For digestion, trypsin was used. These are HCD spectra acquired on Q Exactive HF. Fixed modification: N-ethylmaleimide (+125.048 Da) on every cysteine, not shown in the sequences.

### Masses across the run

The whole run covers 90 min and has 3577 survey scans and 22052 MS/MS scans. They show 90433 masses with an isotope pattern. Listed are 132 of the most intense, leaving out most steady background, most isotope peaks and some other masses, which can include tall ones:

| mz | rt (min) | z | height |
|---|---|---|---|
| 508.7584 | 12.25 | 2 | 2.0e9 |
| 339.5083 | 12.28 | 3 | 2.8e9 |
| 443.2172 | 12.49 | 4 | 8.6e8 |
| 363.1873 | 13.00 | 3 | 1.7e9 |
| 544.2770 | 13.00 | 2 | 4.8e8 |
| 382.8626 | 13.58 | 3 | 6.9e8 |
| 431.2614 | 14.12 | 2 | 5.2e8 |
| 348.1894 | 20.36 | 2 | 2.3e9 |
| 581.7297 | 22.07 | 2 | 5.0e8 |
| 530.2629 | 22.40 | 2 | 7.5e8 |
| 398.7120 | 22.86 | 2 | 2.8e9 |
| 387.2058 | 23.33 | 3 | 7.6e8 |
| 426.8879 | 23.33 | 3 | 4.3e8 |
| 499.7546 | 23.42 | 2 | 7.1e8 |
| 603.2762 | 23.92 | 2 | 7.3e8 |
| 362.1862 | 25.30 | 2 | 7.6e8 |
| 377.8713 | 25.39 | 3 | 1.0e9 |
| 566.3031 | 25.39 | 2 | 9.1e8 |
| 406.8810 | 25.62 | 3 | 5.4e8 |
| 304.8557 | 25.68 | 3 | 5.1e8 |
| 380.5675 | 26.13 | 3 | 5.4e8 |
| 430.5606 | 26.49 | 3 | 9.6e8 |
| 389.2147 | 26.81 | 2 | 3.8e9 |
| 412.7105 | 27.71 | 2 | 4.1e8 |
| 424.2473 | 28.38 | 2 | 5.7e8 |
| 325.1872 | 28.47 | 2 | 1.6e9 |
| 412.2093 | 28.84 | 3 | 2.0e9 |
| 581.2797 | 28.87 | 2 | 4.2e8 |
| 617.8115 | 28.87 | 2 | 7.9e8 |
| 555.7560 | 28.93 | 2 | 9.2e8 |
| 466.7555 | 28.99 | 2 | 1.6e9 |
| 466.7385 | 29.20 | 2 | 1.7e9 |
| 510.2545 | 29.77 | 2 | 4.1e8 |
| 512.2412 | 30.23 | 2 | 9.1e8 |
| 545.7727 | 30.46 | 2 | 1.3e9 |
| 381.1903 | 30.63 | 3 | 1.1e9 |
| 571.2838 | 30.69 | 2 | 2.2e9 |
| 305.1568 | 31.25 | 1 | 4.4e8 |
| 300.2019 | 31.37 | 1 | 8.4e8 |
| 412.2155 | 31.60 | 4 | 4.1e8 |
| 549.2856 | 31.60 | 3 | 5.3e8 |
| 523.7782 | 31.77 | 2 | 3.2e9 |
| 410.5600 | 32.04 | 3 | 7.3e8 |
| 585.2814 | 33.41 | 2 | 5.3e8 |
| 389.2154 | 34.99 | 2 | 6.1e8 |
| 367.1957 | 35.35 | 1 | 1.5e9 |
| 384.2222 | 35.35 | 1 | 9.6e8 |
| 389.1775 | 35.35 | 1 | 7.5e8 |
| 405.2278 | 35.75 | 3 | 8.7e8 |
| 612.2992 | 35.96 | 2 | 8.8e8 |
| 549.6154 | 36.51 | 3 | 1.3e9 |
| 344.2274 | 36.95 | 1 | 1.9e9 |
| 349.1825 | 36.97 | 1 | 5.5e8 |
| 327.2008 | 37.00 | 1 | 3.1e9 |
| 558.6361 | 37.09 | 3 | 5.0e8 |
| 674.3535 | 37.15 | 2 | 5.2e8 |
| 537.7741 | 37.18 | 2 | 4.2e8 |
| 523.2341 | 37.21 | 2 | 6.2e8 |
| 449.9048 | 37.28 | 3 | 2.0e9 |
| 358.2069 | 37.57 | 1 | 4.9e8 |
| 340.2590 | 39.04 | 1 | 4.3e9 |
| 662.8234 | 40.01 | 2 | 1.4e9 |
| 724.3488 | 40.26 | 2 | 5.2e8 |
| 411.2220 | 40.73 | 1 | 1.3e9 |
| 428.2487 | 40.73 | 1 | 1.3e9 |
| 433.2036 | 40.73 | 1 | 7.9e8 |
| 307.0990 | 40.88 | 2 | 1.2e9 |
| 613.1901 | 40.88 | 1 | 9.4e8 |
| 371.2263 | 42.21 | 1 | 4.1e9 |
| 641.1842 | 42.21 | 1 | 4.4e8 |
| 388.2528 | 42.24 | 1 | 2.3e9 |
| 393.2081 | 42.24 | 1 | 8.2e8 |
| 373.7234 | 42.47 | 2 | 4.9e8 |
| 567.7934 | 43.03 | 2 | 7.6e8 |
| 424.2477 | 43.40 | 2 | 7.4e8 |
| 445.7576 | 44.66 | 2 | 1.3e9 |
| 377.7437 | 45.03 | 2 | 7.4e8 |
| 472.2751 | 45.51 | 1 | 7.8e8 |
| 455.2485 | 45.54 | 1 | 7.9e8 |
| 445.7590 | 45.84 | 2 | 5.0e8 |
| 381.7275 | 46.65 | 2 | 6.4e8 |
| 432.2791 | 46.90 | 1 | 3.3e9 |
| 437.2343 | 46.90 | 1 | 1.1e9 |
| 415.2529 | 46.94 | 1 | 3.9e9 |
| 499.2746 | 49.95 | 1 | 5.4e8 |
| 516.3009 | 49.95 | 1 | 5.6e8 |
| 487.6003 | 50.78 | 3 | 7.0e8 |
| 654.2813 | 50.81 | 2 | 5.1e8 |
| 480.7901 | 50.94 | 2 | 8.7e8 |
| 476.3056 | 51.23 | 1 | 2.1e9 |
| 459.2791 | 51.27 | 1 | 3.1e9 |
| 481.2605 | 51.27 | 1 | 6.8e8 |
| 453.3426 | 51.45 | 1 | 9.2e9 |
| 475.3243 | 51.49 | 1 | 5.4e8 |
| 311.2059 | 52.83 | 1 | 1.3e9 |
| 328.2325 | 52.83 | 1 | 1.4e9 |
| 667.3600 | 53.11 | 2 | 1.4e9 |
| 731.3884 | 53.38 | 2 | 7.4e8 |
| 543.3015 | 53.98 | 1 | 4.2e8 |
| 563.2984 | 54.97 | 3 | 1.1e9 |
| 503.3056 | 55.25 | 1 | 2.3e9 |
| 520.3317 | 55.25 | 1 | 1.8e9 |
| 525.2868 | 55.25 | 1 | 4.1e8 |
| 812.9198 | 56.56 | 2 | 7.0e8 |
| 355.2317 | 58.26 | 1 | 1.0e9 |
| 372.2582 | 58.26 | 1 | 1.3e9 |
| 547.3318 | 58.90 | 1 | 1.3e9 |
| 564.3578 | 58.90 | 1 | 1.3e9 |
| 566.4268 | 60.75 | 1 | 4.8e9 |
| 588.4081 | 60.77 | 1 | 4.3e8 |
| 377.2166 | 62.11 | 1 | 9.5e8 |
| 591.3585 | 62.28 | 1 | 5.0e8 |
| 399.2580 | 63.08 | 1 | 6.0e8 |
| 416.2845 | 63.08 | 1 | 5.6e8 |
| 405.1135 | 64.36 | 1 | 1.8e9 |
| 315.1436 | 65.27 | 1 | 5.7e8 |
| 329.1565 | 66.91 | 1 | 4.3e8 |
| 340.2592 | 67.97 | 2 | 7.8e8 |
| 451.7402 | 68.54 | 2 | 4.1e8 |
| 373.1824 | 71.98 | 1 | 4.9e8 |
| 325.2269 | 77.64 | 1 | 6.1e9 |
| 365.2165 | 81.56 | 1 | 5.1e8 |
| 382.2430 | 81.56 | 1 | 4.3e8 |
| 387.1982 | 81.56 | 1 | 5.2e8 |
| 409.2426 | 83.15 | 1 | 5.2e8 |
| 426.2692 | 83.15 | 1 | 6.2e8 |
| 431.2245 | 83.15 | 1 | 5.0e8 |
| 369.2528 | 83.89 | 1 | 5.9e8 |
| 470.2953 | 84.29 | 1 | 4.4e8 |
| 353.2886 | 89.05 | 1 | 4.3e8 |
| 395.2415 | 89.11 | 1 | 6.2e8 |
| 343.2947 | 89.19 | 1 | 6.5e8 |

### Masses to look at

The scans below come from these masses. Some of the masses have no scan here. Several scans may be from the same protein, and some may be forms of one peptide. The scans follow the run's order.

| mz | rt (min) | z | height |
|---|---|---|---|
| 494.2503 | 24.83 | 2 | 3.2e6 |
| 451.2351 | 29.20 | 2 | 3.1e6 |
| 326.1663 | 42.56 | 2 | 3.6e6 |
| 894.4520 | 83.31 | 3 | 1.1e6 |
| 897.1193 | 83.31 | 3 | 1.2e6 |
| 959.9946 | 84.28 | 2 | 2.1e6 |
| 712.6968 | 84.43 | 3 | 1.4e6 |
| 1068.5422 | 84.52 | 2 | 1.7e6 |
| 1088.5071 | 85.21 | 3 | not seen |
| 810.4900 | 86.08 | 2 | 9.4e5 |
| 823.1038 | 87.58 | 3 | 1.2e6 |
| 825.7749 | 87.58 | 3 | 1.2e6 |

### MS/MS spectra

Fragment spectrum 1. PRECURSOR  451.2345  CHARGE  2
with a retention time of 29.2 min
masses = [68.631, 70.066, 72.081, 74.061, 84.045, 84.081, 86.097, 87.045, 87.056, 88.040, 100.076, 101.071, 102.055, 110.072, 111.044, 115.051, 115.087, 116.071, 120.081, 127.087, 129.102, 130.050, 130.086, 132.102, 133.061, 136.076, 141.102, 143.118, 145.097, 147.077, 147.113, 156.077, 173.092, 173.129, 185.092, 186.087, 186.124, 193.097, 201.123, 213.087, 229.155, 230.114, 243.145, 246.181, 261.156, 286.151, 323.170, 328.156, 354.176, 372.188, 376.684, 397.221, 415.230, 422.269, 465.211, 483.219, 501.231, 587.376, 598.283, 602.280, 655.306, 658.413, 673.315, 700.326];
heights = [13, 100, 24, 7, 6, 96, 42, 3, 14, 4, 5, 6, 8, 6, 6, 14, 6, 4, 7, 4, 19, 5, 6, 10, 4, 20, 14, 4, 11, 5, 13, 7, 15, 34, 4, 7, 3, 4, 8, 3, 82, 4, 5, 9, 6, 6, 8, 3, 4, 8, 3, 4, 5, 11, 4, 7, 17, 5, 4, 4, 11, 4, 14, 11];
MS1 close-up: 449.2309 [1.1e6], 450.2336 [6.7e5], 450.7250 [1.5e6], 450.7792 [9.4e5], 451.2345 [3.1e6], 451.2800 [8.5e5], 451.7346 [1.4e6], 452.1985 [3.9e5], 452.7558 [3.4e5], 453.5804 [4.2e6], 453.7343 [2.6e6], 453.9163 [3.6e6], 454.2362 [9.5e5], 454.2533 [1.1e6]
Peak annotations: none made
Peptide: none found

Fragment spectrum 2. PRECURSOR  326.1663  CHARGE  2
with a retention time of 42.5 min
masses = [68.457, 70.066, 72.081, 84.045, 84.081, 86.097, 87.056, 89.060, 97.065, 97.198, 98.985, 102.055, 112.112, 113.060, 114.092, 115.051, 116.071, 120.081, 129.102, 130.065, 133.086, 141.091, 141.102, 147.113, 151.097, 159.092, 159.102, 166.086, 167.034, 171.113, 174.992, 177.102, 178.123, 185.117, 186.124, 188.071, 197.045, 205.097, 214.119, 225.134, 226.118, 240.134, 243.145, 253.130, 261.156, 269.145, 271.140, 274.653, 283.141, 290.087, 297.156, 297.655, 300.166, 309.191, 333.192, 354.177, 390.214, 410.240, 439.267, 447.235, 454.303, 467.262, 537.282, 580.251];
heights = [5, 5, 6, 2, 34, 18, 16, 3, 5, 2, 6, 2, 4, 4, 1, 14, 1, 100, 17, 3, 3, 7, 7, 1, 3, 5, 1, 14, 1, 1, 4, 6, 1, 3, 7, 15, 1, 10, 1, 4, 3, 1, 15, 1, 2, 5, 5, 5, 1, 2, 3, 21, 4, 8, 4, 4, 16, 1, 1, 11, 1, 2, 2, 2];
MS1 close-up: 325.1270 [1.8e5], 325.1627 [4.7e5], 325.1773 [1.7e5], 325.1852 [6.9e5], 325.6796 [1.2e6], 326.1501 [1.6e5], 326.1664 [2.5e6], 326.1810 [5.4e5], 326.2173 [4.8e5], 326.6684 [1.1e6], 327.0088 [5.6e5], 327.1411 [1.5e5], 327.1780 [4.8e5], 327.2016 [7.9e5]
Peak annotations:
imm(F) 120.08
y6++ 297.66
y4+ 390.21
a2+ 87.06
b2+ 115.05
y5++ 269.15
y3+ 333.19
y5+ 537.28
Peptide: GGFGGSR(me) (85%); other (15%)

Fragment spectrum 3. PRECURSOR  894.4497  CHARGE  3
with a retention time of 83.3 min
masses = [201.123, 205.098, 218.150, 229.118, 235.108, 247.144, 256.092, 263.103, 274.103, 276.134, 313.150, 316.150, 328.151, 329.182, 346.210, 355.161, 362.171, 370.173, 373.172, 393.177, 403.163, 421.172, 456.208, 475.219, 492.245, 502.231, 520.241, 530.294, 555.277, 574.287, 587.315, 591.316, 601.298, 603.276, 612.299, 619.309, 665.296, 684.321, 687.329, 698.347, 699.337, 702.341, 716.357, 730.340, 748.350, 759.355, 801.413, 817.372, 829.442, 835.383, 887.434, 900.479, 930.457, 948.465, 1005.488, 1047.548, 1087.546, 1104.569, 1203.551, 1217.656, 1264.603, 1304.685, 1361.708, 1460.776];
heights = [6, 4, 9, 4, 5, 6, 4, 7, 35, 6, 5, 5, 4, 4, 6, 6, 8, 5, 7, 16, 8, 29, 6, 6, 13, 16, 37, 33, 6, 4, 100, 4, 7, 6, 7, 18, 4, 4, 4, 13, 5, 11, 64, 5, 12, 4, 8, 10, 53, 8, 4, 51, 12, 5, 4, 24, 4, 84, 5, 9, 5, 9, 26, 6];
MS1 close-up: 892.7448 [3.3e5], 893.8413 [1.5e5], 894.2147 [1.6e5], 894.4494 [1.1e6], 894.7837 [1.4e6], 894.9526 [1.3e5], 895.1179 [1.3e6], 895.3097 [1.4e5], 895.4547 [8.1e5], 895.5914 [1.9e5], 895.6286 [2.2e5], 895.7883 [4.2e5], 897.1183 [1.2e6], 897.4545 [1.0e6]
Peak annotations:
y6+ 587.32
y11+ 1104.57
y7+ 716.36
y8+ 829.44
y9+ 900.48
b5+ 520.24
b3+ 274.10
y5+ 530.29
b4+ 421.17
y14+ 1361.71
y10+ 1047.55
b6+ 619.31
b5-H2O+ 502.23
a4+ 393.18
a5+ 492.25
y7-H2O+ 698.35
b7+ 748.35
b9-H2O+ 930.46
b8-H2O+ 817.37
y12+ 1217.66
y13+ 1304.69
y2+ 218.15
b8+ 835.38
b4-H2O+ 403.16
int. DFV 362.17
int. DF 263.10
int. GSEV 373.17
b6-H2O+ 601.30
y3+ 346.21
int. GFA 276.13
y15+ 1460.78
int. FV 247.14
y2-NH3+ 201.12
int. DF-CO 235.11
int. VES 316.15
b7-H2O+ 730.34
b12-H2O+ 1203.55
b9+ 948.47
y7-NH3+ 699.34
int. GPSQ 370.17
int. PSQ 313.15
b3-H2O+ 256.09
b10+ 1005.49
y3-NH3+ 329.18
int. VE 229.12
int. GF 205.10
y11-NH3+ 1087.55
a6+ 591.32
Peptide: SADFVVESIGSEVGSLGFAIEGPSQAK (99%)

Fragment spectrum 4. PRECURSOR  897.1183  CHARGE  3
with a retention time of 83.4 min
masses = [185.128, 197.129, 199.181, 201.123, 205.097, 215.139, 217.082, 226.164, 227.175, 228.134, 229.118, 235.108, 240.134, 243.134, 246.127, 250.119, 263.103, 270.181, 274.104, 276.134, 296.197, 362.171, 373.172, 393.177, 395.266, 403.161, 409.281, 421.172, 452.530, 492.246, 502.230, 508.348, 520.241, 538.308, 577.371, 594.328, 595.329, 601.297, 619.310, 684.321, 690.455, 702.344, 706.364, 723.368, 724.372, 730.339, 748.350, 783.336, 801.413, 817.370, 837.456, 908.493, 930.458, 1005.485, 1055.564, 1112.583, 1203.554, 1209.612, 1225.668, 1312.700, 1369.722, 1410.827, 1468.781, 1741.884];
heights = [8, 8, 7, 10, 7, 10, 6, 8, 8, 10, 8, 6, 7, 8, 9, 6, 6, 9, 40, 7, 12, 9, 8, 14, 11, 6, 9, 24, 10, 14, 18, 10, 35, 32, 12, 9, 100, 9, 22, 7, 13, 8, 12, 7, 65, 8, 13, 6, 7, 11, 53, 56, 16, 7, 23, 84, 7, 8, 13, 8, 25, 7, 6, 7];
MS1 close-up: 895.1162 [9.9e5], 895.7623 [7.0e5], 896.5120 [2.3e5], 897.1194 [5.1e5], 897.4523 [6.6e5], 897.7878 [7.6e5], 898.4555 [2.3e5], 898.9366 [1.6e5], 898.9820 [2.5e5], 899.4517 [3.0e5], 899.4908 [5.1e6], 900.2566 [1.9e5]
Relative to scan 3, this peptide measures about 8.01 Da heavier. Shared peaks include scan 3's b3+, b4+, b5+, b6+, b7+ and b10+. Shifted by that mass: scan 3's y5+ to 538.31, y6+ to 595.33, y7+ to 724.37, y8+ to 837.46, y9+ to 908.49.
Peak annotations:
y6+ 595.33
y11+ 1112.58
y7+ 724.37
y9+ 908.49
y8+ 837.46
b3+ 274.10
b5+ 520.24
y5+ 538.31
y14+ 1369.72
b4+ 421.17
y10+ 1055.56
b6+ 619.31
b5-H2O+ 502.23
b9-H2O+ 930.46
a4+ 393.18
a5+ 492.25
y12+ 1225.67
b7+ 748.35
y7-H2O+ 706.36
b8-H2O+ 817.37
int. IE-CO 215.14
int. SI 201.12
int. DFV 362.17
b6-H2O+ 601.30
int. VE 229.12
b7-H2O+ 730.34
y13+ 1312.70
y2+ 226.16
int. AI 185.13
int. IE 243.13
int. GSEV 373.17
b10+ 1005.49
int. GFA 276.13
b12-H2O+ 1203.55
int. GF 205.10
y18+ 1741.88
int. ES 217.08
y15+ 1468.78
b4-H2O+ 403.16
int. DF 263.10
int. DF-CO 235.11
Peptide: SADFVVESIGSEVGSLGFAIEGPSQAK(+8) (99%)

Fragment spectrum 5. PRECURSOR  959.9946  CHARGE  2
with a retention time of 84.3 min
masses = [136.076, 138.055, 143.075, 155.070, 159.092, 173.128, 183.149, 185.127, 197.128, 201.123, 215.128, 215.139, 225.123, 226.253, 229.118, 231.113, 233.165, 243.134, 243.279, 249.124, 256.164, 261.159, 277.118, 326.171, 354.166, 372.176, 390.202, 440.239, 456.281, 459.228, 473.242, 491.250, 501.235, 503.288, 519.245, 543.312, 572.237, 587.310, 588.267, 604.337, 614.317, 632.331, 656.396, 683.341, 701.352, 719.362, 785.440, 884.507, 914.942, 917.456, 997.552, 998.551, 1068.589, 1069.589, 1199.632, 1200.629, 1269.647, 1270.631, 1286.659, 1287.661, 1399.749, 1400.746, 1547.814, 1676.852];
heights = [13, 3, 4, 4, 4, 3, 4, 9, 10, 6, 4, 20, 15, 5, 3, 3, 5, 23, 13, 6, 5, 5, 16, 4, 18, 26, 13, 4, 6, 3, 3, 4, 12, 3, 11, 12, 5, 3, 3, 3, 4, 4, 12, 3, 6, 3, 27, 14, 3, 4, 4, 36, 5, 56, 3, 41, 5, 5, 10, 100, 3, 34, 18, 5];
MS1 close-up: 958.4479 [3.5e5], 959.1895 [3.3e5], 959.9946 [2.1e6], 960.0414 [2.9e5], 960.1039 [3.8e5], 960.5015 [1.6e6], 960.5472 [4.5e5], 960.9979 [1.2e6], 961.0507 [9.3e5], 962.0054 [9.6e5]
Peak annotations:
y12+ 1287.66
y10+ 1069.59
y11+ 1200.63
y9+ 998.55
y13+ 1400.75
y7+ 785.44
b3+ 372.18
b2+ 243.13
a2+ 215.14
y14+ 1547.81
b3-H2O+ 354.17
int. EF 277.12
b2-H2O+ 225.12
y8+ 884.51
int. LEF 390.20
y6+ 656.40
y5+ 543.31
b4-H2O+ 501.24
b4+ 519.25
y1+ 185.13
y4+ 456.28
int. LS 201.12
int. EF-CO 249.12
b6-H2O+ 701.35
int. FL-CO 233.17
y2+ 256.16
y12-NH3+ 1270.63
int. FL 261.16
y12-H2O+ 1269.65
y15+ 1676.85
a4+ 491.25
b5+ 632.33
b5-H2O+ 614.32
b6+ 719.36
a5+ 604.34
int. LEFL 503.29
int. LS-CO 173.13
int. VE 229.12
Peptide: ELEFLSMANVELSSLAR(+10) (99%)

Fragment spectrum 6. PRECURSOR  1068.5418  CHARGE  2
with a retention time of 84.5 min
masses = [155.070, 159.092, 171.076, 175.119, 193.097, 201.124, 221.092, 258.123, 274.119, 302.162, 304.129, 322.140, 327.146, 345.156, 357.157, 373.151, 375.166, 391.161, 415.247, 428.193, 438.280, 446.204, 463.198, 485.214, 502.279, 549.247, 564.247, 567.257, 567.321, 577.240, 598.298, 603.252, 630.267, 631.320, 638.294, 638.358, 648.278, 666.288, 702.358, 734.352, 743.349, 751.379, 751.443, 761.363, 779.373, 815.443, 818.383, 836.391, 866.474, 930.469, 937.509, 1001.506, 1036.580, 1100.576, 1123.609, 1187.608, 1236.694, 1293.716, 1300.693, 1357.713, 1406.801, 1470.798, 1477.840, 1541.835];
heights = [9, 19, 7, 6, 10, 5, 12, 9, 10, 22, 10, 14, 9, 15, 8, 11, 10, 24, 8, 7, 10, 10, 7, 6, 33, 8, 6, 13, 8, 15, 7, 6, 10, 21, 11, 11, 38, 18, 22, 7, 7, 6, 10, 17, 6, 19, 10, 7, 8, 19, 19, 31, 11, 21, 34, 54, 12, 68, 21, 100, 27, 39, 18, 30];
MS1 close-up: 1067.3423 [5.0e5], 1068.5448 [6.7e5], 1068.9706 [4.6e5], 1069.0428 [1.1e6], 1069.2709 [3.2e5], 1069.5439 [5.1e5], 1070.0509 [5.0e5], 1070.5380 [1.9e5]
Peak annotations:
y13+ 1357.71
y13-CH4SO+ 1293.72
y11+ 1187.61
y14+ 1470.80
b6-H2O+ 648.28
y11-CH4SO+ 1123.61
y4+ 502.28
y9+ 1001.51
y15+ 1541.84
y14-CH4SO+ 1406.80
b4-H2O+ 391.16
y6+ 702.36
y2+ 302.16
y12+ 1300.69
y5+ 631.32
y10+ 1100.58
y9-CH4SO+ 937.51
y7+ 815.44
y8+ 930.47
imm(W) 159.09
y15-CH4SO+ 1477.84
b6+ 666.29
b7-H2O+ 761.36
int. SWA 345.16
b5-H2O+ 577.24
b3+ 322.14
b2+ 221.09
y12-CH4SO+ 1236.69
a6+ 638.29
y6-CH4SO+ 638.36
y10-CH4SO+ 1036.58
b3-H2O+ 304.13
a2+ 193.10
b8-H2O+ 818.38
y4-CH4SO+ 438.28
int. SW 274.12
y7-CH4SO+ 751.44
int. TSW 375.17
int. TSWA 446.20
int. SWA-H2O 327.15
int. WA 258.12
y3+ 415.25
y5-CH4SO+ 567.32
y8-CH4SO+ 866.47
int. TSW-H2O 357.16
b8+ 836.39
b7+ 779.37
a7+ 751.38
int. LS 201.12
Peptide: GYTSWAIGLSVADLAESIM(ox)K(+8) (99%)

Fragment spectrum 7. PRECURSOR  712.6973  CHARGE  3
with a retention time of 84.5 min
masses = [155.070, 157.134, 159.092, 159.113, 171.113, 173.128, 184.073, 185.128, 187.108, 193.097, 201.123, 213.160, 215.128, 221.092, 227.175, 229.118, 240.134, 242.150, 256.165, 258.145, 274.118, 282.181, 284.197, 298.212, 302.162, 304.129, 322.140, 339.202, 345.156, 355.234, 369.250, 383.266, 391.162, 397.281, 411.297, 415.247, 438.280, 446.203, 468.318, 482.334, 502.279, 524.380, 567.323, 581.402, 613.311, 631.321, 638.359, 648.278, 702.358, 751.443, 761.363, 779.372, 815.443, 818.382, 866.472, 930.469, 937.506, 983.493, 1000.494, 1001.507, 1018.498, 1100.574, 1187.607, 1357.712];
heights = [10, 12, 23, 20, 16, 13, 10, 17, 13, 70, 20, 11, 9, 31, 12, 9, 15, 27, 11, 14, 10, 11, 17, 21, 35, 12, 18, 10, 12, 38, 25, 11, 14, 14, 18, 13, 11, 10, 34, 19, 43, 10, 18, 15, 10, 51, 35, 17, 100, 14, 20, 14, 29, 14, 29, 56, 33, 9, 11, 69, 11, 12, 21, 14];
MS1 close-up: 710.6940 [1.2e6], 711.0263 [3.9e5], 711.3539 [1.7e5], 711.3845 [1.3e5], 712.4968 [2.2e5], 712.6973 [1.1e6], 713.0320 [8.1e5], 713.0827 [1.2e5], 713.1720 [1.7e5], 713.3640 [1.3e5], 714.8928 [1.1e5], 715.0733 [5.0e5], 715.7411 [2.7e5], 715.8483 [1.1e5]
Same neutral mass as scan 6, in a different charge state and at about the same time. Recurring here: that scan's y5+, y6+, y7+, y8+, y9+, y10+, y11+ and y13+.
Peak annotations:
y6+ 702.36
a2+ 193.10
y9+ 1001.51
y8+ 930.47
y5+ 631.32
y4+ 502.28
int. AIGL 355.23
y6-CH4SO+ 638.36
y2+ 302.16
y9-CH4SO+ 937.51
b2+ 221.09
y7+ 815.44
y8-CH4SO+ 866.47
int. AIG 242.15
imm(W) 159.09
y11+ 1187.61
b7-H2O+ 761.36
int. SV-CO 159.11
int. LS 201.12
b3+ 322.14
y5-CH4SO+ 567.32
b6-H2O+ 648.28
int. AI 185.13
int. IGL 284.20
int. IG 171.11
int. GLS-H2O 240.13
b4-H2O+ 391.16
int. GLS 258.15
y13+ 1357.71
b8-H2O+ 818.38
y7-CH4SO+ 751.44
b7+ 779.37
int. LS-CO 173.13
y3+ 415.25
int. SV 187.11
int. SWA 345.16
int. AI-CO 157.13
b3-H2O+ 304.13
y10+ 1100.57
y4-CH4SO+ 438.28
b10-H2O+ 1018.50
y5-H2O+ 613.31
int. TSWA 446.20
int. SW 274.12
y9-H2O+ 983.49
int. DL 229.12
Peptide: GYTSWAIGLSVADLAESIM(ox)K(+8) (99%)

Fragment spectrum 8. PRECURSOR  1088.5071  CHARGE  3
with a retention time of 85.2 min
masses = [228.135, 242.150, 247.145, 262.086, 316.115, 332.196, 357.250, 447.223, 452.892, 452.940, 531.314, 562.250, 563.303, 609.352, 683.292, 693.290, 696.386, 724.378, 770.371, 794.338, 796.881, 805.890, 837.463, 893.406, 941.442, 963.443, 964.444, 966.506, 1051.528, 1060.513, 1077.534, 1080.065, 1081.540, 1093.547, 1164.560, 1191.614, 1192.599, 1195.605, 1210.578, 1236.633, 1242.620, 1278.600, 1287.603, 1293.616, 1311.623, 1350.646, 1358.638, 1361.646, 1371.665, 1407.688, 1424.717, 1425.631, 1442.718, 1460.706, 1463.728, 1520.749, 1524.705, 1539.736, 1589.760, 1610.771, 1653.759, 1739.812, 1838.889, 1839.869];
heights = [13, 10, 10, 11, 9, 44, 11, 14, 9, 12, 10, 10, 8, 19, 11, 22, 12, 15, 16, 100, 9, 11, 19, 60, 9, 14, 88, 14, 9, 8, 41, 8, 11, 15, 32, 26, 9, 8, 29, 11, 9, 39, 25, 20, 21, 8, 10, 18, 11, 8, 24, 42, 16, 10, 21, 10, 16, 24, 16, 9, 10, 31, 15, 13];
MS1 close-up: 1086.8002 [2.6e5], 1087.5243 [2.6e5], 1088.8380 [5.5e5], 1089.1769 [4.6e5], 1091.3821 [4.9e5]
Peak annotations:
y6+ 794.34
y8+ 964.44
y7+ 893.41
y2+ 332.20
y12+ 1425.63
y9+ 1077.53
y11+ 1278.60
y10+ 1164.56
b15+ 1739.81
b10+ 1210.58
b12+ 1424.72
b13+ 1539.74
y5+ 693.29
b11+ 1311.62
b11-H2O+ 1293.62
b5+ 609.35
b7+ 837.46
y12-CH4SO+ 1361.65
y14-CH4SO+ 1589.76
y13+ 1524.71
b13++ 770.37
b16+ 1838.89
b6+ 724.38
b8+ 966.51
y3+ 447.22
a6+ 696.39
int. M(ox)N 262.09
b14++ 805.89
b9+ 1081.54
y4+ 562.25
y13-CH4SO+ 1460.71
y14+ 1653.76
int. DAE 316.12
b14+ 1610.77
b14-H2O++ 796.88
b12-NH3+ 1407.69
Peptide: K(+8)MDLIDLEDETIDAEVM(ox)NSLAVTMDDFR(+10) (99%)

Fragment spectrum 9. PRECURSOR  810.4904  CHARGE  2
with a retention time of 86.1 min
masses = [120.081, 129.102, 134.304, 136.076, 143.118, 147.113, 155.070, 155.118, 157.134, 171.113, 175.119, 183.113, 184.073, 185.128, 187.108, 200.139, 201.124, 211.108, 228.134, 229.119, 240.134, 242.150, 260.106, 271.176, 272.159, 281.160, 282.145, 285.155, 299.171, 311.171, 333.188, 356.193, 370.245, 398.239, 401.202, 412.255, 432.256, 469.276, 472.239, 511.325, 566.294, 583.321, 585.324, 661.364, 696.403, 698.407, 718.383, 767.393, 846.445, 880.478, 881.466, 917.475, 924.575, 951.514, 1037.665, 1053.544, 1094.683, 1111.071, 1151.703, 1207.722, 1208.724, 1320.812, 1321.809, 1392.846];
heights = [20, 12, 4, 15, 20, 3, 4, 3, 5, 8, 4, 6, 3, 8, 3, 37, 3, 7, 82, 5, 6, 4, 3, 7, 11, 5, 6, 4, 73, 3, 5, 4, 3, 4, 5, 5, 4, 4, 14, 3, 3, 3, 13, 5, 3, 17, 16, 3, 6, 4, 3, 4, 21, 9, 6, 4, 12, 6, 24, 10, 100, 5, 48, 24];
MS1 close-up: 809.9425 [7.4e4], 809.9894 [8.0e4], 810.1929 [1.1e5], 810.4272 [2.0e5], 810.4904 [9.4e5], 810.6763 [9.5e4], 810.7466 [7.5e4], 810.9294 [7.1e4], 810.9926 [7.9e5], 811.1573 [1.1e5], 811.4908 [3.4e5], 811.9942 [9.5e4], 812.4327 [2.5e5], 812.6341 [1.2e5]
Peak annotations:
y12+ 1208.72
b2+ 228.13
b3+ 299.17
y13+ 1321.81
a2+ 200.14
y14+ 1392.85
y11+ 1151.70
y8+ 924.58
int. LG-CO 143.12
y6+ 698.41
y4+ 472.24
y5+ 585.32
y10+ 1094.68
y2+ 272.16
y1+ 185.13
int. LG 171.11
a3+ 271.18
b2-NH3+ 211.11
y9+ 1037.67
b3-NH3+ 282.15
b4+ 412.26
y3+ 401.20
b3-H2O+ 281.16
b5+ 469.28
int. ALG 242.15
int. LGGG 285.16
b8+ 696.40
b7+ 583.32
b7-NH3+ 566.29
Peptide: NLALGGGLLLLLAESR(+10) (99%)

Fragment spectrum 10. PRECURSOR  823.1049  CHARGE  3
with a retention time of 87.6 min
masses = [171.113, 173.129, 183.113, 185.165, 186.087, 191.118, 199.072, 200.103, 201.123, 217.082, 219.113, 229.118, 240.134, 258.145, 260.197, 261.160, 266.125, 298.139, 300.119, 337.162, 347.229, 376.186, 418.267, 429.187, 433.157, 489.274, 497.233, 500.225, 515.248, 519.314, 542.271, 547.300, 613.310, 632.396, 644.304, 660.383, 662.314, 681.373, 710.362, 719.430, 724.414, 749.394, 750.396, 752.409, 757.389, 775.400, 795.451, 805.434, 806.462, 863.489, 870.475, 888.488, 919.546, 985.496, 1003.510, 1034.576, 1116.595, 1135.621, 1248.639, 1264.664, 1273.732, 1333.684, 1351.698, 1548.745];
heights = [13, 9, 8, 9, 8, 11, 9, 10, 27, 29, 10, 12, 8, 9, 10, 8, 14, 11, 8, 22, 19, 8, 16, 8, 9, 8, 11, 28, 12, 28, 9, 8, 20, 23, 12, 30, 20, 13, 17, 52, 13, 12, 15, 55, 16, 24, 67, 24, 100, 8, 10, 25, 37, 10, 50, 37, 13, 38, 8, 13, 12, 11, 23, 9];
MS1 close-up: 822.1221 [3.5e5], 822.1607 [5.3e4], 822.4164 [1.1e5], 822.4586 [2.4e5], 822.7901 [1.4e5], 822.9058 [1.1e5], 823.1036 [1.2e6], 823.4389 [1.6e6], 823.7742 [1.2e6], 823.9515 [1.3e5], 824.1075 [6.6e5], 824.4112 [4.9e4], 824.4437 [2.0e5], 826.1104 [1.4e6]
Peak annotations:
y8+ 806.46
y7+ 719.43
b10+ 1003.51
y11+ 1135.62
y10+ 1034.58
y9+ 919.55
int. SE 217.08
y5+ 519.31
y4-NH3++ 201.12
b9+ 888.49
b8+ 775.40
y13+ 1351.70
y6+ 632.40
b7+ 662.31
y3+ 347.23
y4+ 418.27
b8-H2O+ 757.39
y12+ 1264.66
b2+ 171.11
b11+ 1116.60
int. LD 229.12
b6+ 515.25
b7-H2O+ 644.30
b6-H2O+ 497.23
y13-H2O+ 1333.68
y2+ 260.20
b9-H2O+ 870.48
b10-H2O+ 985.50
b3+ 258.15
b15+ 1548.75
int. SE-H2O 199.07
int. SETD 433.16
int. FL 261.16
b3-H2O+ 240.13
int. DFL 376.19
int. DFLL 489.27
Peptide: LGSAADFLLDISETDLSSLTASIK (90%)

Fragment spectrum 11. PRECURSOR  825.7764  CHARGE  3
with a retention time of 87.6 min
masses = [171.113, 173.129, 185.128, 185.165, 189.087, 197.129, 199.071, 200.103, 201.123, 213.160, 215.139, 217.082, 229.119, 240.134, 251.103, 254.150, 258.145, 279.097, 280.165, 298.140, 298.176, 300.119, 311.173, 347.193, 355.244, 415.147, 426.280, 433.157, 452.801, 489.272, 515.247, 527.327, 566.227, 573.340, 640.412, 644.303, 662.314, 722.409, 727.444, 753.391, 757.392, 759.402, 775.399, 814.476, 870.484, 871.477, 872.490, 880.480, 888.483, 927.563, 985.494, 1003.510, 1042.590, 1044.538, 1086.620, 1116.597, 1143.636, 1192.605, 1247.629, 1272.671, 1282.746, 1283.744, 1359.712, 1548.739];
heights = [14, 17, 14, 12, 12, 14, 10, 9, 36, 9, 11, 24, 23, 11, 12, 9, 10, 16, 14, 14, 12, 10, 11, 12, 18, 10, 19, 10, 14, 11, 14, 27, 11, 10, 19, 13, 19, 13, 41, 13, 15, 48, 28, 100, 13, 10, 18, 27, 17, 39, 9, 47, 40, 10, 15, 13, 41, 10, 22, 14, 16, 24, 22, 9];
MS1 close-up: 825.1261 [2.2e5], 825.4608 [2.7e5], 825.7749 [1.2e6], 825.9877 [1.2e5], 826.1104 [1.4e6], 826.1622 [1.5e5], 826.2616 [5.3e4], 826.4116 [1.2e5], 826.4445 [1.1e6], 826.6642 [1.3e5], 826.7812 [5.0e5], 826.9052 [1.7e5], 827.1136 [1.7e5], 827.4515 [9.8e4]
Compared with scan 10, the neutral mass is about 8.01 Da heavier. The peaks in common include that scan's b3+, b6+, b7+, b8+, b9+, b10+, b11+ and b15+. Shifted by that mass: scan 10's y3+ to 355.24, y4+ to 426.28, y5+ to 527.33, y6+ to 640.41, y7+ to 727.44.
Peak annotations:
y8+ 814.48
b10+ 1003.51
y7+ 727.44
y11+ 1143.64
y10+ 1042.59
y9+ 927.56
int. IS 201.12
b8+ 775.40
y5+ 527.33
int. SE 217.08
int. LD 229.12
y13+ 1359.71
b7+ 662.31
y4+ 426.28
y6+ 640.41
y3+ 355.24
int. IS-CO 173.13
b9+ 888.48
b8-H2O+ 757.39
b6+ 515.25
b2+ 171.11
y12+ 1272.67
int. LT-H2O 197.13
b7-H2O+ 644.30
b11+ 1116.60
int. SE-CO 189.09
int. DFLL 489.27
b4-H2O+ 311.17
int. LT 215.14
b3-H2O+ 240.13
int. SETD 433.16
int. SE-H2O 199.07
b3+ 258.15
b10-H2O+ 985.49
b15+ 1548.74
Peptide: LGSAADFLLDISETDLSSLTASIK(+8) (90%)

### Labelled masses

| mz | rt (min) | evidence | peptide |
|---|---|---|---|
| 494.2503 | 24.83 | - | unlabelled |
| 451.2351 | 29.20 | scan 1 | unlabelled |
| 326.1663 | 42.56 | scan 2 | GGFGGSR(me) |
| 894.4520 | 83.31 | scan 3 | SADFVVESIGSEVGSLGFAIEGPSQAK |
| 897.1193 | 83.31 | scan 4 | SADFVVESIGSEVGSLGFAIEGPSQAK(+8) |
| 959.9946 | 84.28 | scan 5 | ELEFLSMANVELSSLAR(+10) |
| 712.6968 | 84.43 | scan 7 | GYTSWAIGLSVADLAESIM(ox)K(+8) |
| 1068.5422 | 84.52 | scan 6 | GYTSWAIGLSVADLAESIM(ox)K(+8) |
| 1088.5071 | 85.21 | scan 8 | K(+8)MDLIDLEDETIDAEVM(ox)NSLAVTMDDFR(+10) |
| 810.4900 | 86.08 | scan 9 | NLALGGGLLLLLAESR(+10) |
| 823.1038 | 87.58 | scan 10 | LGSAADFLLDISETDLSSLTASIK |
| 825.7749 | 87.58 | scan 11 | LGSAADFLLDISETDLSSLTASIK(+8) |